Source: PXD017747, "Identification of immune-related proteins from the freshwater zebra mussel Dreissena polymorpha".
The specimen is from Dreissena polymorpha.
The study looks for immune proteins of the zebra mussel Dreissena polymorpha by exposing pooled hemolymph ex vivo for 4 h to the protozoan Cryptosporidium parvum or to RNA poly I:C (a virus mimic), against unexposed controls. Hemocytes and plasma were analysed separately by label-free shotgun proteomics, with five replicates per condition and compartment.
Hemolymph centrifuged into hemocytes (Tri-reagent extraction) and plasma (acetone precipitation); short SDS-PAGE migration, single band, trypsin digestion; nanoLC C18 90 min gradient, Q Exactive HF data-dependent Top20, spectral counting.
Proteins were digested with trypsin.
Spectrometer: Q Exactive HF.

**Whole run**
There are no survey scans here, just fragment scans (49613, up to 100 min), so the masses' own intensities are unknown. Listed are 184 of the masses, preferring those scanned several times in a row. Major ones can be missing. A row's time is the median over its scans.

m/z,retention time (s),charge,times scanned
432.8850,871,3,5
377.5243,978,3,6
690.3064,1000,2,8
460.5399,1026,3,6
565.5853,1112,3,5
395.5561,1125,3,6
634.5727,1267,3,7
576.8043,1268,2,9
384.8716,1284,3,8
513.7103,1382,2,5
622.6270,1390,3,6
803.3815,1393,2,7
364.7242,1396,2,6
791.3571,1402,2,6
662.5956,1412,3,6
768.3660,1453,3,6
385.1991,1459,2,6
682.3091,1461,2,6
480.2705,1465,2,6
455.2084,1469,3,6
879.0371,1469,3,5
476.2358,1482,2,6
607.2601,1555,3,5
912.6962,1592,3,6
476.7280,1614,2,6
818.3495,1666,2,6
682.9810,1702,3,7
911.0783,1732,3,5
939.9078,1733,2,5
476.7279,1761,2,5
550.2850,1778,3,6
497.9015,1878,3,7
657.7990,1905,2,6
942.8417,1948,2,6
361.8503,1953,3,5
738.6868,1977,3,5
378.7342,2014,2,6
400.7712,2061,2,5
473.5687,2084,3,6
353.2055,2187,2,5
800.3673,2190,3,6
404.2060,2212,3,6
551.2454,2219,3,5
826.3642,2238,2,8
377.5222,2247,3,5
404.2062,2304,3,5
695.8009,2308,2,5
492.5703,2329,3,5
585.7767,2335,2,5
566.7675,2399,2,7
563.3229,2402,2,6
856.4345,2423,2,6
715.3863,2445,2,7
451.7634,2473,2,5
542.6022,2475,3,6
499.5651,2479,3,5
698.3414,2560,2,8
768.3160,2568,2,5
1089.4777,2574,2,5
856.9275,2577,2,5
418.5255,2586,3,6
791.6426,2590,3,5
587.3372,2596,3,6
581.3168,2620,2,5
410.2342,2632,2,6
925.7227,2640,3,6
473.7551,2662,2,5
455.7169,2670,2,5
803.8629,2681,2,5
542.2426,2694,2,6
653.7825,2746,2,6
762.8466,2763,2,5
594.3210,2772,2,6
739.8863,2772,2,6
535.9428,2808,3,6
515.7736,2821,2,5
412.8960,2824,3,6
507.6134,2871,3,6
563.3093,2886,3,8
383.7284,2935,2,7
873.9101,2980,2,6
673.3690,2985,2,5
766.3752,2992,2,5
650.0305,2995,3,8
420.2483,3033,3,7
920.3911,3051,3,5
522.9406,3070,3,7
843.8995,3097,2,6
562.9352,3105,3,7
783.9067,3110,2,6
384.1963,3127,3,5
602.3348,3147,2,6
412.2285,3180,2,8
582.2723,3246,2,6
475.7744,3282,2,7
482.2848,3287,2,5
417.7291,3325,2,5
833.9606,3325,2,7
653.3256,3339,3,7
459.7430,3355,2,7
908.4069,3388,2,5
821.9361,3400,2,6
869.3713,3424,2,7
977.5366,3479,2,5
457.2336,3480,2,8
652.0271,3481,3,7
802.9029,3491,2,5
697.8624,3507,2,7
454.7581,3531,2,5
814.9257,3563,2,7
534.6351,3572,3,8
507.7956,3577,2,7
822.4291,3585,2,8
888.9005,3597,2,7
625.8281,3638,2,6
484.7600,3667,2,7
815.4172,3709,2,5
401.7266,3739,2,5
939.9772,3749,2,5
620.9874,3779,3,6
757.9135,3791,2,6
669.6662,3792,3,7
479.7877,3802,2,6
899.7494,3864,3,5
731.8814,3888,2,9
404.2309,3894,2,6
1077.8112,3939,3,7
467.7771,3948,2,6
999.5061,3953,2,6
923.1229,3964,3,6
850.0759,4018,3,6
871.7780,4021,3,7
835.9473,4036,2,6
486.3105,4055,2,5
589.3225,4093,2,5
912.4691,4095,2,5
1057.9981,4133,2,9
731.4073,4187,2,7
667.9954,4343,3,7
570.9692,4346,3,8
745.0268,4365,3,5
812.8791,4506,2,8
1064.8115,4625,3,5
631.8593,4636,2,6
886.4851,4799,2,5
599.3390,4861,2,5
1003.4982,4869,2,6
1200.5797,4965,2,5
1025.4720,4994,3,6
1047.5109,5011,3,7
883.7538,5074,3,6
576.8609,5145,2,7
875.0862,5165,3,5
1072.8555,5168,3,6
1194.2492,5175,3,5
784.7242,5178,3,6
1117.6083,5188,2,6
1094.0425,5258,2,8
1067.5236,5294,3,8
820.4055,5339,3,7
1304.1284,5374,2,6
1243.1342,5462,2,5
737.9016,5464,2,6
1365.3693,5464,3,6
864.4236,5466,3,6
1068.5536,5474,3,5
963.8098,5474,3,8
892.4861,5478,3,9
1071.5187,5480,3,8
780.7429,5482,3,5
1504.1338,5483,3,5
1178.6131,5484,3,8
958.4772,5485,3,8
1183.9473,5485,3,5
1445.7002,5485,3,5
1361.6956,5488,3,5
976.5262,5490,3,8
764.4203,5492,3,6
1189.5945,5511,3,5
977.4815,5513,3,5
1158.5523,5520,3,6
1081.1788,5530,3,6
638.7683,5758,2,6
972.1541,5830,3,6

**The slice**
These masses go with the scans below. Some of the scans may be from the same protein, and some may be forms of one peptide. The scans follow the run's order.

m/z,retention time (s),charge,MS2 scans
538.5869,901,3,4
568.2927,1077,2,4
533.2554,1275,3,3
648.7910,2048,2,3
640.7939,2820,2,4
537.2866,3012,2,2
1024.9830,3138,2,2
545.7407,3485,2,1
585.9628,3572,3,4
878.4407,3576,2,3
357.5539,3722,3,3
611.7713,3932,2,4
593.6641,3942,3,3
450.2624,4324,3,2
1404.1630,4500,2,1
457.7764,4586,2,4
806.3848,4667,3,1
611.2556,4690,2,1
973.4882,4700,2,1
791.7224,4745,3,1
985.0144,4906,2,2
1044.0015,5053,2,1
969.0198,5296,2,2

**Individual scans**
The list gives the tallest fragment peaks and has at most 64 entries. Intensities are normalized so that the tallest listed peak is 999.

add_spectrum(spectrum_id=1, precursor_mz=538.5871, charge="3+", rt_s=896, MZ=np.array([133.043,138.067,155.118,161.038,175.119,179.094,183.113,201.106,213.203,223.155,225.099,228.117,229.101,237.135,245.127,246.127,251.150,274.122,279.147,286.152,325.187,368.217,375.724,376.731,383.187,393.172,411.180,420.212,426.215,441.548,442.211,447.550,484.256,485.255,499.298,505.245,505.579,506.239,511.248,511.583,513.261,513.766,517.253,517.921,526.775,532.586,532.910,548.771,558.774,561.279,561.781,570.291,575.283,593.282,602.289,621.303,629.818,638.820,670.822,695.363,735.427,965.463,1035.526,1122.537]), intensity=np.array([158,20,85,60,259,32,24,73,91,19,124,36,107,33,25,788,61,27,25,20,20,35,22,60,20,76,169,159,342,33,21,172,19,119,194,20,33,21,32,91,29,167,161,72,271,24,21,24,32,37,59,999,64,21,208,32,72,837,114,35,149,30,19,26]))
Sequence: C(+57.02)LHSM(+15.99)GC(+57.02)PRPVQR, probability 99%
Protein: phosphoenolpyruvate carboxykinase (GTP) (DPMN_174514, A0A9D4E6I1)
Peak identities:
* 133.043 = a1
* 175.119 = y1
* 246.127 = a2
* 274.122 = b2
* 286.152 = y2-NH3
* 325.187 = int PVQ
* 368.217 = y6-NH3²⁺
* 376.731 = y6²⁺
* 383.187 = a3
* 393.172 = b3-H2O
* 411.180 = b3
* 447.550 = y11³⁺
* 485.255 = y8²⁺
* 499.298 = y4
* 511.248 = int C(+57.02)PRP
* 517.253 = prec-CH4SO³⁺
* 526.775 = y9-CH4SO²⁺
* 532.586 = prec-H2O³⁺
* 532.910 = prec-NH3³⁺
* 558.774 = y9²⁺
* 570.291 = y10-CH4SO²⁺
* 593.282 = y10-H2O²⁺
* 602.289 = y10²⁺
* 638.820 = y11-CH4SO²⁺
* 670.822 = y11²⁺
* 735.427 = y6-NH3

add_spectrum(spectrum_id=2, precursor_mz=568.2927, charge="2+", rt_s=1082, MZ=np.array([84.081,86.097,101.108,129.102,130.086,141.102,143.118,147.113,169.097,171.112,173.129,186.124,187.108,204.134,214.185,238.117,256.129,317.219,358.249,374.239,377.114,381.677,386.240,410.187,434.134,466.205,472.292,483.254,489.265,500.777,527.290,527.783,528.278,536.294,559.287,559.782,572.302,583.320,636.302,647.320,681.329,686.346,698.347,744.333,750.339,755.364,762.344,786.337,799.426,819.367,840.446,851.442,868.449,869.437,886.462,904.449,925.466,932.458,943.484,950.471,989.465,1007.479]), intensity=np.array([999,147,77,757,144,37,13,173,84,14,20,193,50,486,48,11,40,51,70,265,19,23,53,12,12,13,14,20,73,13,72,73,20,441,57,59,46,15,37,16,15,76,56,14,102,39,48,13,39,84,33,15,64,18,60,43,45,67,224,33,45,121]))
Sequence: KGSINM(+15.99)DGLGK, probability 99%
Protein: phosphoenolpyruvate carboxykinase (GTP) (DPMN_174514, A0A9D4E6I1)
Peak identities:
* 84.081 = immonium K-NH3
* 86.097 = immonium L/I
* 101.108 = a1
* 129.102 = y1-H2O
* 130.086 = y1-NH3
* 143.118 = int GL-CO
* 147.113 = y1
* 169.097 = b2-NH3
* 171.112 = int GL
* 186.124 = b2
* 187.108 = y2-NH3
* 204.134 = y2
* 256.129 = b3-NH3
* 317.219 = y3
* 374.239 = y4
* 377.114 = int NM(+15.99)D
* 381.677 = b7²⁺
* 386.240 = b4
* 410.187 = b8²⁺
* 434.134 = int NM(+15.99)DG
* 483.254 = b5-NH3
* 489.265 = y5
* 536.294 = prec-CH4SO²⁺
* 559.287 = prec-H2O²⁺
* 559.782 = prec-NH3²⁺
* 572.302 = y6-CH4SO
* 583.320 = b6-CH4SO
* 636.302 = y6
* 647.320 = b6
* 686.346 = y7-CH4SO
* 698.347 = b7-CH4SO
* 744.333 = b7-H2O
* 750.339 = y7
* 755.364 = b8-CH4SO
* 762.344 = b7
* 799.426 = y8-CH4SO
* 819.367 = b8
* 868.449 = b9-CH4SO
* 886.462 = y9-CH4SO
* 904.449 = a9
* 932.458 = b9
* 943.484 = y10-CH4SO
* 950.471 = y9
* 989.465 = b10
* 1007.479 = y10

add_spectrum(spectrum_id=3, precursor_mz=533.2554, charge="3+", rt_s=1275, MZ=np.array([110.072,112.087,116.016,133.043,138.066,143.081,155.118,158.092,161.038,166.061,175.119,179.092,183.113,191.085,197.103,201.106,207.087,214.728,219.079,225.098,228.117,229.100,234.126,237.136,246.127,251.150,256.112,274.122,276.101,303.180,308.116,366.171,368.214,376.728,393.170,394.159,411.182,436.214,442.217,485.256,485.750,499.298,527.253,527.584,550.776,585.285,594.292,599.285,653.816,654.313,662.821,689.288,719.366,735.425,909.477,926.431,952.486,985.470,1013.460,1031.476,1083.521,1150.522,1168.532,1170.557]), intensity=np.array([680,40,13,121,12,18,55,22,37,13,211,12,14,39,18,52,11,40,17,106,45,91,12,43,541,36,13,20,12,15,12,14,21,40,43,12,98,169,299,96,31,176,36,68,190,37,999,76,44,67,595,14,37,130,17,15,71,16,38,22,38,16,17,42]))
Against scan 1, this peptide measures about 16.00 Da lighter. Shared peaks include scan 1's b2, b3, y1, y4, y6²⁺ and y8²⁺. Moved by the same mass, divided by the ion's charge: that scan's y9²⁺ to 550.776, y10²⁺ to 594.292, y11²⁺ to 662.821, y11³⁺ to 442.217.
Sequence: C(+57.02)LHSMGC(+57.02)PRPVQR, probability 99%
Protein: phosphoenolpyruvate carboxykinase (GTP) (DPMN_174514, A0A9D4E6I1)
Peak identities:
* 110.072 = immonium H
* 112.087 = immonium R-NH3
* 133.043 = a1
* 158.092 = y1-NH3
* 175.119 = y1
* 191.085 = int SM-CO
* 197.103 = int HS-CO
* 207.087 = int HS-H2O
* 219.079 = int SM
* 225.098 = int HS
* 246.127 = a2
* 251.150 = int LH
* 256.112 = b2-H2O
* 274.122 = b2
* 276.101 = int SMG
* 303.180 = y2
* 368.214 = y6-NH3²⁺
* 376.728 = y6²⁺
* 393.170 = b3-H2O
* 411.182 = b3
* 442.217 = y11³⁺
* 485.256 = y8²⁺
* 499.298 = y4
* 527.253 = prec-H2O³⁺
* 527.584 = prec-NH3³⁺
* 550.776 = y9²⁺
* 585.285 = y10-H2O²⁺
* 594.292 = y10²⁺
* 653.816 = y11-H2O²⁺
* 654.313 = y11-NH3²⁺
* 662.821 = y11²⁺
* 719.366 = y12²⁺
* 735.425 = y6-NH3
* 952.486 = y8-NH3
* 1083.521 = y9-NH3
* 1170.557 = y10-NH3

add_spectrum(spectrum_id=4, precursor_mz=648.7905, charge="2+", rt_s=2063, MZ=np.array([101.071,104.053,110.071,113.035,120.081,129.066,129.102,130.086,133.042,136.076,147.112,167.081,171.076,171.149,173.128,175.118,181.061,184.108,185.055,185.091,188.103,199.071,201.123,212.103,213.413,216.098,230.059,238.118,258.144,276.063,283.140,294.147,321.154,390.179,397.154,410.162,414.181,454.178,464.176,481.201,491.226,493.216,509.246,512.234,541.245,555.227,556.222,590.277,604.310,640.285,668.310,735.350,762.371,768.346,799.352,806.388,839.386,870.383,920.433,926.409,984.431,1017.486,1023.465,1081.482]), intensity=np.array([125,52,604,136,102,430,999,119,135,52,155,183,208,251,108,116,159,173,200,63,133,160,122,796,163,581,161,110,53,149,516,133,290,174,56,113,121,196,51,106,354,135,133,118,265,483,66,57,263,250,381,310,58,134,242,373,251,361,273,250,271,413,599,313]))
Sequence: TNPNAMLTC(+57.02)M(+15.99)K, probability 99%
Protein: phosphoenolpyruvate carboxykinase (GTP) (DPMN_174514, A0A9D4E6I1)
Peak identities:
* 104.053 = immonium M
* 129.102 = y1-H2O
* 130.086 = y1-NH3
* 133.042 = immonium C(cam)
* 147.112 = y1
* 188.103 = a2
* 199.071 = b2-NH3
* 216.098 = b2
* 283.140 = int PNA
* 294.147 = y2
* 390.179 = y3-CH4SO
* 410.162 = b4-NH3
* 414.181 = int PNAM
* 454.178 = y3
* 481.201 = b5-NH3
* 491.226 = y4-CH4SO
* 509.246 = y9-CH4SO²⁺
* 541.245 = y9²⁺
* 555.227 = y4
* 604.310 = y5-CH4SO
* 668.310 = y5
* 735.350 = y6-CH4SO
* 799.352 = y6
* 806.388 = y7-CH4SO
* 870.383 = y7
* 920.433 = y8-CH4SO
* 984.431 = y8
* 1017.486 = y9-CH4SO
* 1081.482 = y9
Probable co-eluting peptide: C(+57.02)DPSAQFGTC(+57.02)R (2+, m/z 649.77): y1 175.118, b2 276.063, y4 493.216, y5 640.285, y6 768.346, y7 839.386, y8 926.409, y9 1023.465

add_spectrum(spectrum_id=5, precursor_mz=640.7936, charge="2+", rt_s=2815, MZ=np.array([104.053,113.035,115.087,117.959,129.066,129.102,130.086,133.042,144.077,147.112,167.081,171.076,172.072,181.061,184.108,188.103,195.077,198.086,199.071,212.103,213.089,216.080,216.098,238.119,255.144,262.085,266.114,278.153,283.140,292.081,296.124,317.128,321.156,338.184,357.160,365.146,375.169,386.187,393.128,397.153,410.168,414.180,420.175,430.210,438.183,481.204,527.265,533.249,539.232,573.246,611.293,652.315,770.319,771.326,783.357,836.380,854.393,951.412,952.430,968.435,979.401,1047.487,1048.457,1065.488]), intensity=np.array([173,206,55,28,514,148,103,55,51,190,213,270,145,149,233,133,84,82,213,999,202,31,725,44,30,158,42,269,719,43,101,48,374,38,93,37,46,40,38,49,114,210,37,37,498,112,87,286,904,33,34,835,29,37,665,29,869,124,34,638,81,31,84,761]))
Compared with scan 4, this peptide measures about 15.99 Da lighter. Shared peaks include scan 4's b2 and y1. Moved by the same mass: scan 4's y2 to 278.153, y3 to 438.183, y4 to 539.232, y5 to 652.315, y6 to 783.357.
Sequence: TNPNAMLTC(+57.02)MK, probability 99%
Protein: phosphoenolpyruvate carboxykinase (GTP) (DPMN_174514, A0A9D4E6I1)
Peak identities:
* 104.053 = immonium M
* 129.102 = y1-H2O
* 130.086 = y1-NH3
* 133.042 = immonium C(cam)
* 147.112 = y1
* 184.108 = int NP-CO
* 188.103 = a2
* 198.086 = b2-H2O
* 199.071 = b2-NH3
* 212.103 = int NP
* 216.098 = b2
* 262.085 = int TC(+57.02)
* 278.153 = y2
* 283.140 = int PNA
* 292.081 = int C(+57.02)M
* 296.124 = b3-NH3
* 317.128 = int NAM
* 357.160 = int LTC(+57.02)-H2O
* 375.169 = int LTC(+57.02)
* 393.128 = int TC(+57.02)M
* 410.168 = b4-NH3
* 414.180 = int PNAM
* 420.175 = y3-H2O
* 430.210 = int NAML
* 438.183 = y3
* 481.204 = b5-NH3
* 527.265 = int PNAML
* 533.249 = y9²⁺
* 539.232 = y4
* 652.315 = y5
* 783.357 = y6
* 836.380 = y7-H2O
* 854.393 = y7
* 951.412 = y8-NH3
* 968.435 = y8
* 1047.487 = y9-H2O
* 1048.457 = y9-NH3
* 1065.488 = y9

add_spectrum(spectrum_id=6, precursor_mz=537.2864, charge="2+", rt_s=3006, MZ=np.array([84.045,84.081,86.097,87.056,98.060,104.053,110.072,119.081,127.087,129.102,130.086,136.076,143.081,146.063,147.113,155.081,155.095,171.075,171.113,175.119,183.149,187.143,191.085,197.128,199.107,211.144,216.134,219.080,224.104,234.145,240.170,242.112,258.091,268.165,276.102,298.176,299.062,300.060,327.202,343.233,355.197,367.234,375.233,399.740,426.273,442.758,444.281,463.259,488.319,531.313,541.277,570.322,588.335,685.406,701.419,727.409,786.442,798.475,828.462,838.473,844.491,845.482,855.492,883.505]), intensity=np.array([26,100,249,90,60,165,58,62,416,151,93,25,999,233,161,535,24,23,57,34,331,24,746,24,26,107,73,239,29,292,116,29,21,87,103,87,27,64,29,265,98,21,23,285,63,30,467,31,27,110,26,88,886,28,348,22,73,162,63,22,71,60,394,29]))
Sequence: SMGPIGSPLSK, probability 99%
Protein: phosphoenolpyruvate carboxykinase (GTP) (DPMN_174514, A0A9D4E6I1)
Peak identities:
* 84.081 = immonium K-NH3
* 86.097 = immonium L/I
* 104.053 = immonium M
* 127.087 = int GP-CO
* 129.102 = y1-H2O
* 130.086 = y1-NH3
* 147.113 = y1
* 155.081 = int GP
* 171.113 = int IG
* 183.149 = int PI-CO
* 191.085 = a2
* 211.144 = int PI
* 216.134 = y2-H2O
* 219.080 = b2
* 224.104 = int GSP-H2O
* 234.145 = y2
* 242.112 = int GSP
* 258.091 = b3-H2O
* 268.165 = int GPI
* 276.102 = b3
* 298.176 = int SPL
* 355.197 = int PIGS
* 399.740 = y8²⁺
* 426.273 = y4-H2O
* 444.281 = y4
* 531.313 = y5
* 570.322 = y6-H2O
* 588.335 = y6
* 701.419 = y7
* 798.475 = y8
* 838.473 = y9-NH3
* 855.492 = y9

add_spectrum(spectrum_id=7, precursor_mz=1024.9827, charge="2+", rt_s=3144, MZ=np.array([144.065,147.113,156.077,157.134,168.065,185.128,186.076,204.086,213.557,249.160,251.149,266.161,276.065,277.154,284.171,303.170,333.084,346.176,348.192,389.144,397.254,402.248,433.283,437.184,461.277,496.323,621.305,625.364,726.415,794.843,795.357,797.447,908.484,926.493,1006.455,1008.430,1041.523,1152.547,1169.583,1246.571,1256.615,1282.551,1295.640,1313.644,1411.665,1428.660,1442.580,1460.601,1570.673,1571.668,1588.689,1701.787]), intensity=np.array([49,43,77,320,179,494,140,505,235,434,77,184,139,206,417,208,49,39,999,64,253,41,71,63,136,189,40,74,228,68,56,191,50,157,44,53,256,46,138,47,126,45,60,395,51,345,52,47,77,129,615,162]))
Sequence: AIYIC(+57.02)DGSQDEATEVIHK, probability 99%
Protein: phosphoenolpyruvate carboxykinase (GTP) (DPMN_174514, A0A9D4E6I1)
Peak identities:
* 147.113 = y1
* 157.134 = a2
* 185.128 = b2
* 249.160 = int IY-CO
* 251.149 = int IH
* 266.161 = y2-H2O
* 276.065 = int C(+57.02)D
* 277.154 = int IY
* 284.171 = y2
* 333.084 = int C(+57.02)DG
* 348.192 = b3
* 397.254 = y3
* 433.283 = a4
* 437.184 = int YIC(+57.02)
* 461.277 = b4
* 496.323 = y4
* 621.305 = b5
* 625.364 = y5
* 726.415 = y6
* 794.843 = y14²⁺
* 797.447 = y7
* 908.484 = y8-H2O
* 926.493 = y8
* 1008.430 = b9
* 1041.523 = y9
* 1152.547 = y10-NH3
* 1169.583 = y10
* 1256.615 = y11
* 1295.640 = y12-H2O
* 1313.644 = y12
* 1428.660 = y13
* 1570.673 = y14-H2O
* 1571.668 = y14-NH3
* 1588.689 = y14
* 1701.787 = y15

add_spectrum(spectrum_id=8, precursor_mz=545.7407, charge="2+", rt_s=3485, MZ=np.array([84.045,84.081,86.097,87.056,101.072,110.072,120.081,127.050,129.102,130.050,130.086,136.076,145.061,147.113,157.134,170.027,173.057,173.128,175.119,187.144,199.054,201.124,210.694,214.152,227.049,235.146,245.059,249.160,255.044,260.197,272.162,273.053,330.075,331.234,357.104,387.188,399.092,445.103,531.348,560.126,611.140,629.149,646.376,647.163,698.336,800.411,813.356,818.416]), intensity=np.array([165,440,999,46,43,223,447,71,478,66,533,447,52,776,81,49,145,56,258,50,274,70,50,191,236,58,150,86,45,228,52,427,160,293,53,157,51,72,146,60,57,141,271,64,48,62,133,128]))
Sequence: C(+39.99)EGDDSIAIK, probability 75%
Protein: phosphoenolpyruvate carboxykinase (GTP) (DPMN_174514, A0A9D4E6I1), if the peptide is right
Peak identities:
* 84.045 = immonium E-H2O
* 84.081 = immonium K-NH3
* 86.097 = immonium L/I
* 129.102 = y1-H2O
* 130.086 = y1-NH3
* 145.061 = int GD-CO
* 147.113 = y1
* 173.057 = int GD
* 173.128 = int SI-CO
* 201.124 = int SI
* 245.059 = a2
* 255.044 = b2-H2O
* 260.197 = y2
* 272.162 = int SIA
* 273.053 = b2
* 330.075 = b3
* 331.234 = y3
* 387.188 = int DSIA
* 445.103 = b4
* 531.348 = y5
* 560.126 = b5
* 629.149 = b6-H2O
* 646.376 = y6
* 647.163 = b6
* 800.411 = y8-H2O
* 818.416 = y8

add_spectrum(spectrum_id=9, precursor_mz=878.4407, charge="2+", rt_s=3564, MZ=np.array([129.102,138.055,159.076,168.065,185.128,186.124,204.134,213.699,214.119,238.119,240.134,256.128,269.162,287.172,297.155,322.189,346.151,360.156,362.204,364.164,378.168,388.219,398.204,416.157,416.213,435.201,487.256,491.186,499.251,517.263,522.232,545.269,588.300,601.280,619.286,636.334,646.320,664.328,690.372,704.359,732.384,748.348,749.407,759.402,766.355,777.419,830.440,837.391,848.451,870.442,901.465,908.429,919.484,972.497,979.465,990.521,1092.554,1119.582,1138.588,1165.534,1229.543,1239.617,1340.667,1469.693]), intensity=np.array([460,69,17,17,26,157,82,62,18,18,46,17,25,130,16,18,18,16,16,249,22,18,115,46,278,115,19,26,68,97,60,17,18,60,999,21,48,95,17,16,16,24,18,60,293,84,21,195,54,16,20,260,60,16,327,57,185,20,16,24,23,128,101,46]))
Sequence: TGKETFLAAAFPSAC(+57.02)GK, probability 99%
Protein: phosphoenolpyruvate carboxykinase (GTP) (DPMN_174514, A0A9D4E6I1)
Peak identities:
* 129.102 = y1-H2O
* 159.076 = b2
* 185.128 = int LA
* 186.124 = y2-H2O
* 204.134 = y2
* 214.119 = int AAA
* 238.119 = int PSA-H2O
* 256.128 = int PSA
* 269.162 = b3-H2O
* 287.172 = b3
* 346.151 = y3-H2O
* 360.156 = int ETF-H2O
* 364.164 = y3
* 378.168 = int ETF
* 388.219 = a4
* 398.204 = b4-H2O
* 416.157 = int PSAC(+57.02)
* 416.213 = b4
* 435.201 = y4
* 487.256 = b10-NH3²⁺
* 499.251 = b5-H2O
* 517.263 = b5
* 522.232 = y5
* 601.280 = y6-H2O
* 619.286 = y6
* 636.334 = a6
* 646.320 = b6-H2O
* 664.328 = b6
* 748.348 = y7-H2O
* 759.402 = b7-H2O
* 766.355 = y7
* 777.419 = b7
* 830.440 = b8-H2O
* 837.391 = y8
* 848.451 = b8
* 908.429 = y9
* 919.484 = b9
* 979.465 = y10
* 990.521 = b10
* 1092.554 = y11
* 1119.582 = b11-H2O
* 1239.617 = y12
* 1340.667 = y13

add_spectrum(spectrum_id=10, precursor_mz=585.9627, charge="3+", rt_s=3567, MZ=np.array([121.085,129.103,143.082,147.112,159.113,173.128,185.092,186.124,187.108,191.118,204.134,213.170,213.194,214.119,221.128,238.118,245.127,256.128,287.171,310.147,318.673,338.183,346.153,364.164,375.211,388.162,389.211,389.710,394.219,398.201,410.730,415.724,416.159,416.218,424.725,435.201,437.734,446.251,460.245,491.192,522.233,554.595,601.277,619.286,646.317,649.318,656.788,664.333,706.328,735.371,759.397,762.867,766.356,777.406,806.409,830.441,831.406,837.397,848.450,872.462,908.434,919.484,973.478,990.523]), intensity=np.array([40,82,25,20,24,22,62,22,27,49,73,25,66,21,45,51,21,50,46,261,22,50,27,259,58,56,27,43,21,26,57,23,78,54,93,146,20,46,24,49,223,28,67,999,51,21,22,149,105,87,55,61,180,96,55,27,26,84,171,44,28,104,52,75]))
The same neutral mass as scan 9, in a different charge state and at about the same time. Recurring here: scan 9's y2, y3, y4, y5, y6, y7, y8 and y9.
Sequence: TGKETFLAAAFPSAC(+57.02)GK, probability 99%
Protein: phosphoenolpyruvate carboxykinase (GTP) (DPMN_174514, A0A9D4E6I1)
Peak identities:
* 129.103 = y1-H2O
* 143.082 = int AA
* 147.112 = y1
* 185.092 = int PS
* 186.124 = y2-H2O
* 187.108 = y2-NH3
* 204.134 = y2
* 214.119 = int AAA
* 238.118 = int PSA-H2O
* 245.127 = int FP
* 256.128 = int PSA
* 287.171 = b3
* 310.147 = y6²⁺
* 346.153 = y3-H2O
* 364.164 = y3
* 389.211 = b7²⁺
* 398.201 = b4-H2O
* 415.724 = b8-H2O²⁺
* 416.159 = int PSAC(+57.02)
* 416.218 = b4
* 424.725 = b8²⁺
* 435.201 = y4
* 460.245 = b9²⁺
* 522.233 = y5
* 601.277 = y6-H2O
* 619.286 = y6
* 646.317 = b6-H2O
* 664.333 = b6
* 759.397 = b7-H2O
* 766.356 = y7
* 777.406 = b7
* 830.441 = b8-H2O
* 837.397 = y8
* 848.450 = b8
* 908.434 = y9
* 919.484 = b9
* 990.523 = b10

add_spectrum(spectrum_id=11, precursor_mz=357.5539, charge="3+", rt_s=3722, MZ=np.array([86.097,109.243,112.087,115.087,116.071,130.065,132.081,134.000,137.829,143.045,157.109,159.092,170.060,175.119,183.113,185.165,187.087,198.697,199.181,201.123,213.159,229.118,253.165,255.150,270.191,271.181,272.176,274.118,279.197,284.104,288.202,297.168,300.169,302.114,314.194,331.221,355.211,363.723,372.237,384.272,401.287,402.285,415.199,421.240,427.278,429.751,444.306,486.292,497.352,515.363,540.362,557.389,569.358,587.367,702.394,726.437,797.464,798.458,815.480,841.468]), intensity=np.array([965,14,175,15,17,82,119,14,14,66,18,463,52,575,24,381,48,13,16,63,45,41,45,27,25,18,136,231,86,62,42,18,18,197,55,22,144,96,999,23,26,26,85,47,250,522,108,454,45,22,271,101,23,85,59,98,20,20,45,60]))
Sequence: VLDWIIRR, probability 99%
Protein: phosphoenolpyruvate carboxykinase (GTP) (DPMN_174514, A0A9D4E6I1)
Peak identities:
* 86.097 = immonium L/I
* 112.087 = immonium R-NH3
* 157.109 = y1-H2O
* 159.092 = immonium W
* 175.119 = y1
* 185.165 = a2
* 201.123 = int LD-CO
* 213.159 = b2
* 229.118 = int LD
* 270.191 = int IR
* 272.176 = int WI-CO
* 274.118 = int DW-CO
* 279.197 = y4²⁺
* 300.169 = int WI
* 302.114 = int DW
* 314.194 = y2-NH3
* 331.221 = y2
* 363.723 = y5-NH3²⁺
* 372.237 = y5²⁺
* 415.199 = int LDW
* 421.240 = y6-NH3²⁺
* 427.278 = y3-NH3
* 429.751 = y6²⁺
* 444.306 = y3
* 486.292 = y7²⁺
* 540.362 = y4-NH3
* 557.389 = y4
* 569.358 = int WIIR
* 726.437 = y5-NH3
* 841.468 = y6-NH3

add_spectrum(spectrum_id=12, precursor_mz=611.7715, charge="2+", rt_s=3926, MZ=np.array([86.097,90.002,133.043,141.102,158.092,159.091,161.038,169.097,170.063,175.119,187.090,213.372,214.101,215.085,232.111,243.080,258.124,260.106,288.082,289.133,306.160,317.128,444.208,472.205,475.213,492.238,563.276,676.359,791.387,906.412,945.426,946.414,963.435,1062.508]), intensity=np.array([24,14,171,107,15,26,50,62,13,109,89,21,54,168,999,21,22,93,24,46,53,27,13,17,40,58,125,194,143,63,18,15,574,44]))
Sequence: C(+57.02)VGDDIAWMR, probability 99%
Protein: phosphoenolpyruvate carboxykinase (GTP) (DPMN_174514, A0A9D4E6I1)
Peak identities:
* 86.097 = immonium L/I
* 133.043 = a1
* 158.092 = y1-NH3
* 159.091 = immonium W
* 175.119 = y1
* 232.111 = a2
* 258.124 = int AW
* 260.106 = b2
* 288.082 = int GDD
* 289.133 = a3
* 306.160 = y2
* 317.128 = b3
* 475.213 = y3-NH3
* 492.238 = y3
* 563.276 = y4
* 676.359 = y5
* 791.387 = y6
* 906.412 = y7
* 945.426 = y8-H2O
* 946.414 = y8-NH3
* 963.435 = y8
* 1062.508 = y9

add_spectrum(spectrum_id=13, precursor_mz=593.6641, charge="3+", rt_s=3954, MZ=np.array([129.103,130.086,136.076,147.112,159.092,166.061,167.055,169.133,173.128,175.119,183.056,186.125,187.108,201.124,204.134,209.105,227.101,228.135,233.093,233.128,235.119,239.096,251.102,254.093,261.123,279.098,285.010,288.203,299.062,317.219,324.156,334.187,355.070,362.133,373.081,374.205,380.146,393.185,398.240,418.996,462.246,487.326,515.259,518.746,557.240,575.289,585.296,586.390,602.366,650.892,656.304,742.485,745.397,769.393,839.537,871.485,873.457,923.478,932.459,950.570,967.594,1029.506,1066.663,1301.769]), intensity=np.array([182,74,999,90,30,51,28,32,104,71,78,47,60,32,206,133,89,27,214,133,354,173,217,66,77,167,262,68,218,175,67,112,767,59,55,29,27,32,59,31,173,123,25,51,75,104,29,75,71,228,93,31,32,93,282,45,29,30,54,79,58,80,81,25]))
Sequence: YDTVPHVQPGVVGILGK, probability 99%
Protein: phosphoenolpyruvate carboxykinase (GTP) (DPMN_174514, A0A9D4E6I1)
Peak identities:
* 129.103 = y1-H2O
* 130.086 = y1-NH3
* 136.076 = immonium Y
* 147.112 = y1
* 173.128 = int TV-CO
* 186.125 = y2-H2O
* 187.108 = y2-NH3
* 201.124 = int TV
* 204.134 = y2
* 228.135 = int VQ
* 235.119 = int PH
* 251.102 = a2
* 279.098 = b2
* 317.219 = y3
* 334.187 = int VPH
* 362.133 = b3-H2O
* 380.146 = b3
* 462.246 = int PHVQ
* 487.326 = y5
* 586.390 = y6
* 602.366 = y12²⁺
* 650.892 = y13²⁺
* 742.485 = y8
* 839.537 = y9
* 950.570 = y10-NH3
* 967.594 = y10
* 1066.663 = y11

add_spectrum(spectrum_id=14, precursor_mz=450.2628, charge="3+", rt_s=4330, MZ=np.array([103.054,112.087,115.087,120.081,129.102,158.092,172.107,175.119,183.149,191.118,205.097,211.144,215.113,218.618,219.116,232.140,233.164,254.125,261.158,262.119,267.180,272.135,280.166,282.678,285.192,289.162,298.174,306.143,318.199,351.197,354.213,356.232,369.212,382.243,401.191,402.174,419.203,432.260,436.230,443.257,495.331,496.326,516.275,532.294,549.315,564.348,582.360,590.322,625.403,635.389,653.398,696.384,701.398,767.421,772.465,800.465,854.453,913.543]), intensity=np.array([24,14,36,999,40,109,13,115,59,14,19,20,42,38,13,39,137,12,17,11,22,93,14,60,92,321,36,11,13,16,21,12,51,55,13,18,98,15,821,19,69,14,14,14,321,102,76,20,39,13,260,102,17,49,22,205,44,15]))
Sequence: KGVPISAFIFGGR, probability 99%
Protein: phosphoenolpyruvate carboxykinase (GTP) (DPMN_174514, A0A9D4E6I1)
Peak identities:
* 112.087 = immonium R-NH3
* 120.081 = immonium F
* 158.092 = y1-NH3
* 175.119 = y1
* 183.149 = int PI-CO
* 205.097 = int FG
* 211.144 = int PI
* 215.113 = y2-NH3
* 218.618 = y4²⁺
* 232.140 = y2
* 233.164 = int FI-CO
* 261.158 = int FI
* 262.119 = int FGG
* 267.180 = b3-H2O
* 272.135 = y3-NH3
* 280.166 = int PIS-H2O
* 282.678 = b6-H2O²⁺
* 285.192 = b3
* 289.162 = y3
* 298.174 = int PIS
* 306.143 = int SAF
* 318.199 = b7-H2O²⁺
* 369.212 = int PISA
* 382.243 = b4
* 419.203 = y4-NH3
* 436.230 = y4
* 495.331 = b5
* 532.294 = y5-NH3
* 549.315 = y5
* 564.348 = b6-H2O
* 582.360 = b6
* 625.403 = a7
* 635.389 = b7-H2O
* 653.398 = b7
* 696.384 = y6
* 767.421 = y7
* 800.465 = b8
* 854.453 = y8
* 913.543 = b9

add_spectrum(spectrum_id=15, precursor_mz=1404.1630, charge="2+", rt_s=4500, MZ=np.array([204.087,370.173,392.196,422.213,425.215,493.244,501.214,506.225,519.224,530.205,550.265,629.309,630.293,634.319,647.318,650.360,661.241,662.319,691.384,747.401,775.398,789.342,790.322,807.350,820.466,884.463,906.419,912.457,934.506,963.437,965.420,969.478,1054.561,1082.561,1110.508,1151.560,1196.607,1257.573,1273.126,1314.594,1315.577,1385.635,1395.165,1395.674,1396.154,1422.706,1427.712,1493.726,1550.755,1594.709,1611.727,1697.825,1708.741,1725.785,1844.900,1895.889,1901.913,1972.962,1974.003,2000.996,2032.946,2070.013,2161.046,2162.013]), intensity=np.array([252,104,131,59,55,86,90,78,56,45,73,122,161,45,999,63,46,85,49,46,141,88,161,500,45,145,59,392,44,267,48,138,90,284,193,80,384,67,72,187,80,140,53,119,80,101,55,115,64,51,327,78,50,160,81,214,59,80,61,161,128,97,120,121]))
Sequence: FDKDGVLHGINPEAGFFGVC(+57.02)PGTNMK, probability 99%
Protein: phosphoenolpyruvate carboxykinase (GTP) (DPMN_174514, A0A9D4E6I1)
Peak identities:
* 370.173 = int PGTN
* 392.196 = y3
* 422.213 = int HGIN
* 493.244 = y4
* 501.214 = int PGTNM
* 506.225 = b4
* 550.265 = y5
* 629.309 = y6-H2O
* 630.293 = y6-NH3
* 634.319 = a6
* 647.318 = y6
* 662.319 = b6
* 747.401 = a7
* 775.398 = b7
* 789.342 = y7-H2O
* 790.322 = y7-NH3
* 807.350 = y7
* 884.463 = a8
* 906.419 = y8
* 912.457 = b8
* 963.437 = y9
* 969.478 = b9
* 1082.561 = b10
* 1110.508 = y10
* 1151.560 = y22²⁺
* 1196.607 = b11
* 1257.573 = y11
* 1273.126 = y24²⁺
* 1314.594 = y12
* 1385.635 = y13
* 1395.165 = prec-H2O²⁺
* 1395.674 = prec-H2O²⁺ iso1
* 1422.706 = b13
* 1493.726 = b14
* 1550.755 = b15
* 1594.709 = y15-NH3
* 1611.727 = y15
* 1697.825 = b16
* 1708.741 = y16-NH3
* 1725.785 = y16
* 1844.900 = b17
* 1895.889 = y18
* 1901.913 = b18
* 2000.996 = b19
* 2032.946 = y19

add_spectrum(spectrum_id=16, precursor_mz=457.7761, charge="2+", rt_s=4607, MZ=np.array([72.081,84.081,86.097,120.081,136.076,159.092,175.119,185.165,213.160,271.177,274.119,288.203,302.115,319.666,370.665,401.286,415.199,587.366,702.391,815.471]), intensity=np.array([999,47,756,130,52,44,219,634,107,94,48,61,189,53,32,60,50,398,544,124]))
Against scan 11, this peptide measures about 156.10 Da lighter. The peaks in common include that scan's b2 and y1. Moved by the same mass: scan 11's y3 to 288.203 (y2 here), y4 to 401.286 (y3 here).
Sequence: VLDWIIR, probability 99%
Protein: phosphoenolpyruvate carboxykinase (GTP) (DPMN_174514, A0A9D4E6I1)
Peak identities:
* 72.081 = immonium V
* 86.097 = immonium L/I
* 159.092 = immonium W
* 175.119 = y1
* 185.165 = a2
* 213.160 = b2
* 271.177 = y2-NH3
* 274.119 = int DW-CO
* 288.203 = y2
* 302.115 = int DW
* 401.286 = y3
* 415.199 = int LDW
* 587.366 = y4
* 702.391 = y5
* 815.471 = y6

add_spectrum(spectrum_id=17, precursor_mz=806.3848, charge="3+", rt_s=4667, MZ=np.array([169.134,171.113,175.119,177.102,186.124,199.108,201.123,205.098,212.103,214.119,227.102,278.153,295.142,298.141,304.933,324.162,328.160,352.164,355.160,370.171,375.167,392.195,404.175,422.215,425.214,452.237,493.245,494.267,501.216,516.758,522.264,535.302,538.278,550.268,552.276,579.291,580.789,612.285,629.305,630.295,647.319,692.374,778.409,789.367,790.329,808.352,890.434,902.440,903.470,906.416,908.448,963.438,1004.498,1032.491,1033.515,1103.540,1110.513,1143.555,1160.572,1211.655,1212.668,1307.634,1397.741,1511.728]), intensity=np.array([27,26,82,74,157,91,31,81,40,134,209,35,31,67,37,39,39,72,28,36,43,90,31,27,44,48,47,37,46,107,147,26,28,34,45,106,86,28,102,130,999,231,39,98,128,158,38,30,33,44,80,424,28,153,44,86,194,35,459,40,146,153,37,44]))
Compared with scan 15, this peptide measures about 390.18 Da lighter. The peaks in common include that scan's y3, y4, y5, y6, y8, y9 and y10. Shifted by that mass: that scan's b9 to 579.291 (b6 here), b10 to 692.374 (b7 here), b14 to 1103.540 (b11 here), b15 to 1160.572 (b12 here), b16 to 1307.634 (b13 here).
Sequence: DGVLHGINPEAGFFGVC(+57.02)PGTNMK, probability 99%
Protein: phosphoenolpyruvate carboxykinase (GTP) (DPMN_174514, A0A9D4E6I1)
Peak identities:
* 171.113 = int GI
* 177.102 = int GF-CO
* 199.108 = int PE-CO
* 205.098 = int GF
* 212.103 = int NP
* 227.102 = int PE
* 278.153 = y2
* 295.142 = int FF
* 298.141 = int PEA
* 324.162 = y6²⁺
* 352.164 = int GFF
* 355.160 = int PEAG
* 370.171 = int PGTN
* 375.167 = y3-NH3
* 392.195 = y3
* 404.175 = y7²⁺
* 422.215 = int HGIN
* 452.237 = b9²⁺
* 493.245 = y4
* 501.216 = int PGTNM
* 516.758 = b10²⁺
* 522.264 = b5
* 550.268 = y5
* 552.276 = b11²⁺
* 579.291 = b6
* 580.789 = b12²⁺
* 629.305 = y6-H2O
* 630.295 = y6-NH3
* 647.319 = y6
* 692.374 = b7
* 790.329 = y7-NH3
* 903.470 = b9
* 906.416 = y8
* 963.438 = y9
* 1103.540 = b11
* 1110.513 = y10
* 1143.555 = b12-NH3
* 1160.572 = b12
* 1307.634 = b13
* 1511.728 = b15

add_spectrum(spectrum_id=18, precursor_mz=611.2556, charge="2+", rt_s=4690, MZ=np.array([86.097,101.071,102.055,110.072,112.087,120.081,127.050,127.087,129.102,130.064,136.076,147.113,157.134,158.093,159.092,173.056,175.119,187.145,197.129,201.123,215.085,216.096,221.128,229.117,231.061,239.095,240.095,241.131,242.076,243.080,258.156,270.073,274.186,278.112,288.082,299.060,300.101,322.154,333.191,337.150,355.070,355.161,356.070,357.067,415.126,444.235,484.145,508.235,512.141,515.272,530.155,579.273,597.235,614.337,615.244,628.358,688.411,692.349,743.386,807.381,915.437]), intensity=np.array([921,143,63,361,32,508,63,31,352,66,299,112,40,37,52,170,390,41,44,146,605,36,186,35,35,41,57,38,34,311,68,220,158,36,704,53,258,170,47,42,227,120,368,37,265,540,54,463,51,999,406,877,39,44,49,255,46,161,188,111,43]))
Sequence: C(+39.99)VGDDIAWM(+15.99)R, probability 70%
Protein: phosphoenolpyruvate carboxykinase (GTP) (DPMN_174514, A0A9D4E6I1), if the peptide is right
Peak identities:
* 86.097 = immonium L/I
* 112.087 = immonium R-NH3
* 158.093 = y1-NH3
* 159.092 = immonium W
* 173.056 = int GD
* 175.119 = y1
* 201.123 = int DI-CO
* 215.085 = a2
* 229.117 = int DI
* 231.061 = int DD
* 243.080 = b2
* 258.156 = y2-CH4SO
* 288.082 = int GDD
* 300.101 = b3
* 322.154 = y2
* 415.126 = b4
* 444.235 = y3-CH4SO
* 508.235 = y3
* 512.141 = b5-H2O
* 515.272 = y4-CH4SO
* 530.155 = b5
* 579.273 = y4
* 628.358 = y5-CH4SO
* 692.349 = y5
* 743.386 = y6-CH4SO
* 807.381 = y6
* 915.437 = y8-CH4SO

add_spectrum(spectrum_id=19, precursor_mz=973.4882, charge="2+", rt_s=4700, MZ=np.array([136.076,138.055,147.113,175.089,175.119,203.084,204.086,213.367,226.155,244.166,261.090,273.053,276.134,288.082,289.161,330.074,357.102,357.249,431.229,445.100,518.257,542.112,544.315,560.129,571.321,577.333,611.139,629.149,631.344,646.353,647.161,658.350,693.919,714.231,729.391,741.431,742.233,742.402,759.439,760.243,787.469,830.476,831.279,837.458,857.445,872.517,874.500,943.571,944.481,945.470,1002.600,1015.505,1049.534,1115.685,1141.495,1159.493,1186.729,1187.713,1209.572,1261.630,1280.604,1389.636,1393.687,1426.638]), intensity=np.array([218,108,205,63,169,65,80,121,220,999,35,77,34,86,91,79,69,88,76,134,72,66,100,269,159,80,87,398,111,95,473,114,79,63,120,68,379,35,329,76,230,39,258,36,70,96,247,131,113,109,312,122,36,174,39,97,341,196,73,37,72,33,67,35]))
Sequence: C(+39.99)EGDDSIAIKSPIGYLPK, probability 75%
Protein: phosphoenolpyruvate carboxykinase (GTP) (DPMN_174514, A0A9D4E6I1), if the peptide is right
Peak identities:
* 136.076 = immonium Y
* 147.113 = y1
* 226.155 = y2-H2O
* 244.166 = y2
* 273.053 = b2
* 288.082 = int GDD
* 330.074 = b3
* 357.249 = y3
* 431.229 = int PIGY
* 445.100 = b4
* 542.112 = b5-H2O
* 544.315 = int PIGYL
* 560.129 = b5
* 577.333 = y5
* 629.149 = b6-H2O
* 647.161 = b6
* 693.919 = y13²⁺
* 742.233 = b7-H2O
* 760.243 = b7
* 787.469 = y7
* 831.279 = b8
* 837.458 = y16²⁺
* 874.500 = y8
* 1002.600 = y9
* 1115.685 = y10
* 1159.493 = b11
* 1186.729 = y11
* 1426.638 = b14

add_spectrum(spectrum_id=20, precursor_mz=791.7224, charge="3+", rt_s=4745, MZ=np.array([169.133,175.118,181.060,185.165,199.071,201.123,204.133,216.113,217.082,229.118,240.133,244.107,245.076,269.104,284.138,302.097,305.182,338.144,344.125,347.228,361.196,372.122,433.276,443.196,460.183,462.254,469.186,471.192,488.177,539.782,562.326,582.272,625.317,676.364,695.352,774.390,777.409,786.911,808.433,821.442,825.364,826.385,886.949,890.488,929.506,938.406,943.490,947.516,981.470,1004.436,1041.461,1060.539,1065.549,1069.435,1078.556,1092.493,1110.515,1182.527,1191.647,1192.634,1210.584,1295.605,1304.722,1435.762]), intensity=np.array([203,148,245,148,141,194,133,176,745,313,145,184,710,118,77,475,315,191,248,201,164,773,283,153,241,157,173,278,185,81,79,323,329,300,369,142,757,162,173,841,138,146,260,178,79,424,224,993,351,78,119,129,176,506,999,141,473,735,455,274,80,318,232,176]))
Sequence: DEGWLAEHMLIMGLTNEKTGK, probability 99%
Protein: phosphoenolpyruvate carboxykinase (GTP) (DPMN_174514, A0A9D4E6I1)
Peak identities:
* 204.133 = y2
* 216.113 = int GW-CO
* 217.082 = a2
* 244.107 = int GW
* 245.076 = b2
* 302.097 = b3
* 305.182 = y3
* 338.144 = int AEH
* 433.276 = y4
* 460.183 = a4
* 469.186 = int AEHM
* 488.177 = b4
* 539.782 = y10²⁺
* 562.326 = y5
* 676.364 = y6
* 777.409 = y7
* 786.911 = y14²⁺
* 886.949 = y16²⁺
* 890.488 = y8
* 929.506 = y9-H2O
* 938.406 = b8
* 943.490 = y17²⁺
* 947.516 = y9
* 1060.539 = y10-H2O
* 1069.435 = b9
* 1078.556 = y10
* 1182.527 = b10
* 1191.647 = y11
* 1295.605 = b11
* 1304.722 = y12
* 1435.762 = y13

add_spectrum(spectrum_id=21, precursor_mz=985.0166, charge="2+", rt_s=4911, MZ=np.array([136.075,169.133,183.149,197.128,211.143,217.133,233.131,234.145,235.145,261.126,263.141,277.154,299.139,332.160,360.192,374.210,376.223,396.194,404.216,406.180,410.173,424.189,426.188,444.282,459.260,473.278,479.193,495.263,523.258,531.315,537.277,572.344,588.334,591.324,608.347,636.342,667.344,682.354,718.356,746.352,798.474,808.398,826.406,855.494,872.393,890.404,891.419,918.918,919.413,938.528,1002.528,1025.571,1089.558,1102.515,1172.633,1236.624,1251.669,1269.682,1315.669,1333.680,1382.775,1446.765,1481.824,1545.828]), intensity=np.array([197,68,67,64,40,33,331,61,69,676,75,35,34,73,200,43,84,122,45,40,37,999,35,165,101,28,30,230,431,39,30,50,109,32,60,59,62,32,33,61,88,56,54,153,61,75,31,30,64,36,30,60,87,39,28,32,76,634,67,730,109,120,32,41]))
Against scan 6, this peptide measures about 895.46 Da heavier. Shared peaks include that scan's y2, y4, y5, y6, y8 and y9.
Sequence: M(+15.99)LYVIPFSM(+15.99)GPIGSPLSK, probability 99%
Protein: phosphoenolpyruvate carboxykinase (GTP) (DPMN_174514, A0A9D4E6I1)
Peak identities:
* 136.075 = immonium Y
* 183.149 = int IP-CO
* 197.128 = b2-CH4SO
* 211.143 = int IP
* 233.131 = a2
* 234.145 = y2
* 235.145 = int YV-CO
* 261.126 = b2
* 263.141 = int YV
* 277.154 = int LY
* 332.160 = int PFS
* 360.192 = b3-CH4SO
* 376.223 = int LYV
* 396.194 = a3
* 406.180 = b3-H2O
* 424.189 = b3
* 444.282 = y4
* 459.260 = b4-CH4SO
* 473.278 = int YVIP
* 479.193 = int PFSM(+15.99)
* 495.263 = a4
* 523.258 = b4
* 531.315 = y5
* 572.344 = b5-CH4SO
* 588.334 = y6
* 608.347 = a5
* 636.342 = b5
* 667.344 = y13²⁺
* 798.474 = y8
* 855.494 = y9
* 938.528 = y10-CH4SO
* 1002.528 = y10
* 1089.558 = y11
* 1172.633 = y12-CH4SO
* 1236.624 = y12
* 1269.682 = y13-CH4SO
* 1315.669 = y13-H2O
* 1333.680 = y13
* 1382.775 = y14-CH4SO
* 1446.765 = y14
* 1545.828 = y15

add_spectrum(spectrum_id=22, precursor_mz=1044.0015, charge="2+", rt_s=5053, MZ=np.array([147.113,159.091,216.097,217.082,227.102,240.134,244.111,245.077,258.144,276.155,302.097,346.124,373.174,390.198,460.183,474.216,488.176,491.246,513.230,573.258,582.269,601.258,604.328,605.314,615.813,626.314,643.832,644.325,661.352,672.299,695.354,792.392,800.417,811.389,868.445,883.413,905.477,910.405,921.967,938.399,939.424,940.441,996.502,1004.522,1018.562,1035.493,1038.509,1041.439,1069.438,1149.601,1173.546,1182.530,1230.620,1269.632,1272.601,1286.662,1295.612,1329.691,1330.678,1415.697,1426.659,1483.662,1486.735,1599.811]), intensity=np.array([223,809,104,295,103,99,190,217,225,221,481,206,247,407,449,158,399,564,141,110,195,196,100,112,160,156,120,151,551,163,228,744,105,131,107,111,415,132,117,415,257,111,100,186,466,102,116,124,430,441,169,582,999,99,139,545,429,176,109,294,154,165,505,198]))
Relative to scan 20, this peptide measures about 286.16 Da lighter. The peaks in common include that scan's b2, b3, b4, b8, b9, b10 and b11. Moved by the same mass: that scan's y6 to 390.198 (y3 here), y7 to 491.246 (y4 here), y8 to 604.328 (y5 here), y9 to 661.352 (y6 here), y10 to 792.392 (y7 here).
Sequence: DEGWLAEHMLIMGLTNEK, probability 99%
Protein: phosphoenolpyruvate carboxykinase (GTP) (DPMN_174514, A0A9D4E6I1)
Peak identities:
* 147.113 = y1
* 159.091 = immonium W
* 216.097 = int TN
* 217.082 = a2
* 245.077 = b2
* 258.144 = y2-H2O
* 276.155 = y2
* 302.097 = b3
* 373.174 = y3-NH3
* 390.198 = y3
* 460.183 = a4
* 474.216 = y4-NH3
* 488.176 = b4
* 491.246 = y4
* 601.258 = b5
* 604.328 = y5
* 643.832 = y11²⁺
* 644.325 = y6-NH3
* 661.352 = y6
* 672.299 = b6
* 792.392 = y7
* 800.417 = y14²⁺
* 905.477 = y8
* 910.405 = a8
* 921.967 = y16²⁺
* 938.399 = b8
* 1018.562 = y9
* 1035.493 = prec-NH3²⁺
* 1041.439 = a9
* 1069.438 = b9
* 1149.601 = y10
* 1182.530 = b10
* 1269.632 = y11-NH3
* 1286.662 = y11
* 1295.612 = b11
* 1415.697 = y12
* 1426.659 = b12
* 1483.662 = b13
* 1486.735 = y13
* 1599.811 = y14

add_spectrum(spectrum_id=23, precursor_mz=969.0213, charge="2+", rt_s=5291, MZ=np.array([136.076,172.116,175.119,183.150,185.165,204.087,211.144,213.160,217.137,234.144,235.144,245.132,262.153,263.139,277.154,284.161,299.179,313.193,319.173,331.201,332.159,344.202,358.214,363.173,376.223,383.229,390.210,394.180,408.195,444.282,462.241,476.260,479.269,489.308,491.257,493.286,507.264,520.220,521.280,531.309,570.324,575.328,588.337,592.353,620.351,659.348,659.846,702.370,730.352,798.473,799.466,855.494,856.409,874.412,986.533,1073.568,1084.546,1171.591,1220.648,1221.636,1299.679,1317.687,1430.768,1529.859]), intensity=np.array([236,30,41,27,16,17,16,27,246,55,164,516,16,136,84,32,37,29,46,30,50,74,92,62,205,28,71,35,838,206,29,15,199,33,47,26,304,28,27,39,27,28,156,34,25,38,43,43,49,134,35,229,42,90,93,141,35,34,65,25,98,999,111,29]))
Against scan 21, this peptide measures about 31.99 Da lighter. Recurring here: scan 21's y2, y4, y5, y6, y8 and y9.
Sequence: MLYVIPFSMGPIGSPLSK, probability 99%
Protein: phosphoenolpyruvate carboxykinase (GTP) (DPMN_174514, A0A9D4E6I1)
Peak identities:
* 136.076 = immonium Y
* 183.150 = int IP-CO
* 185.165 = int VI-CO
* 211.144 = int IP
* 213.160 = int VI
* 217.137 = a2
* 234.144 = y2
* 235.144 = int YV-CO
* 245.132 = b2
* 263.139 = int YV
* 277.154 = int LY
* 332.159 = int PFS
* 358.214 = int IPF
* 376.223 = int LYV
* 408.195 = b3
* 444.282 = y4
* 479.269 = a4
* 489.308 = int LYVI
* 507.264 = b4
* 520.220 = int PFSMG
* 531.309 = y5
* 570.324 = y6-H2O
* 588.337 = y6
* 592.353 = a5
* 620.351 = b5
* 659.348 = y13²⁺
* 659.846 = y13²⁺ iso1
* 798.473 = y8
* 855.494 = y9
* 986.533 = y10
* 1073.568 = y11
* 1220.648 = y12
* 1299.679 = y13-H2O
* 1317.687 = y13
* 1430.768 = y14

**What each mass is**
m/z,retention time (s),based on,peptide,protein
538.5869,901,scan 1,C(+57.02)LHSM(+15.99)GC(+57.02)PRPVQR,phosphoenolpyruvate carboxykinase (GTP) (A0A9D4E6I1)
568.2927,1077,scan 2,KGSINM(+15.99)DGLGK,phosphoenolpyruvate carboxykinase (GTP) (A0A9D4E6I1)
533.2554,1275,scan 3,C(+57.02)LHSMGC(+57.02)PRPVQR,phosphoenolpyruvate carboxykinase (GTP) (A0A9D4E6I1)
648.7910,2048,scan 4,TNPNAMLTC(+57.02)M(+15.99)K,phosphoenolpyruvate carboxykinase (GTP) (A0A9D4E6I1)
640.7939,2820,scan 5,TNPNAMLTC(+57.02)MK,phosphoenolpyruvate carboxykinase (GTP) (A0A9D4E6I1)
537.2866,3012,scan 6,SMGPIGSPLSK,phosphoenolpyruvate carboxykinase (GTP) (A0A9D4E6I1)
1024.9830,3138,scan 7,AIYIC(+57.02)DGSQDEATEVIHK,phosphoenolpyruvate carboxykinase (GTP) (A0A9D4E6I1)
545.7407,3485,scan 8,C(+39.99)EGDDSIAIK (uncertain),"phosphoenolpyruvate carboxykinase (GTP) (A0A9D4E6I1), if the peptide is right"
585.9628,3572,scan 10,TGKETFLAAAFPSAC(+57.02)GK,phosphoenolpyruvate carboxykinase (GTP) (A0A9D4E6I1)
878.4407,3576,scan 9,TGKETFLAAAFPSAC(+57.02)GK,phosphoenolpyruvate carboxykinase (GTP) (A0A9D4E6I1)
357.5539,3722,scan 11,VLDWIIRR,phosphoenolpyruvate carboxykinase (GTP) (A0A9D4E6I1)
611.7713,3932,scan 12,C(+57.02)VGDDIAWMR,phosphoenolpyruvate carboxykinase (GTP) (A0A9D4E6I1)
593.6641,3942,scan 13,YDTVPHVQPGVVGILGK,phosphoenolpyruvate carboxykinase (GTP) (A0A9D4E6I1)
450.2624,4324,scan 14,KGVPISAFIFGGR,phosphoenolpyruvate carboxykinase (GTP) (A0A9D4E6I1)
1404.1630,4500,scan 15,FDKDGVLHGINPEAGFFGVC(+57.02)PGTNMK,phosphoenolpyruvate carboxykinase (GTP) (A0A9D4E6I1)
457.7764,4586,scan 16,VLDWIIR,phosphoenolpyruvate carboxykinase (GTP) (A0A9D4E6I1)
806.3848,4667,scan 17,DGVLHGINPEAGFFGVC(+57.02)PGTNMK,phosphoenolpyruvate carboxykinase (GTP) (A0A9D4E6I1)
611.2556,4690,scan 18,C(+39.99)VGDDIAWM(+15.99)R (uncertain),"phosphoenolpyruvate carboxykinase (GTP) (A0A9D4E6I1), if the peptide is right"
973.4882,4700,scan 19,C(+39.99)EGDDSIAIKSPIGYLPK (uncertain),"phosphoenolpyruvate carboxykinase (GTP) (A0A9D4E6I1), if the peptide is right"
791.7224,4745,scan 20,DEGWLAEHMLIMGLTNEKTGK,phosphoenolpyruvate carboxykinase (GTP) (A0A9D4E6I1)
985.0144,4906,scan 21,M(+15.99)LYVIPFSM(+15.99)GPIGSPLSK,phosphoenolpyruvate carboxykinase (GTP) (A0A9D4E6I1)
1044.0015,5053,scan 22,DEGWLAEHMLIMGLTNEK,phosphoenolpyruvate carboxykinase (GTP) (A0A9D4E6I1)
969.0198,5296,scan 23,MLYVIPFSMGPIGSPLSK,phosphoenolpyruvate carboxykinase (GTP) (A0A9D4E6I1)

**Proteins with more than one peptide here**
- Scans 1, 2, 3, 4, 5, 6, 7, 9, 10, 11, 12, 13, 14, 15, 16, 17, 20, 21, 22 and 23: 16 peptides of phosphoenolpyruvate carboxykinase (GTP) (DPMN_174514, A0A9D4E6I1). These scans cover residues 60-77, 118-134, 156-173, 212-224, 277-311, 328-374, 445-457, 556-563 and 582-592 of its 650 residues. Scans 8, 18 and 19 may belong here too.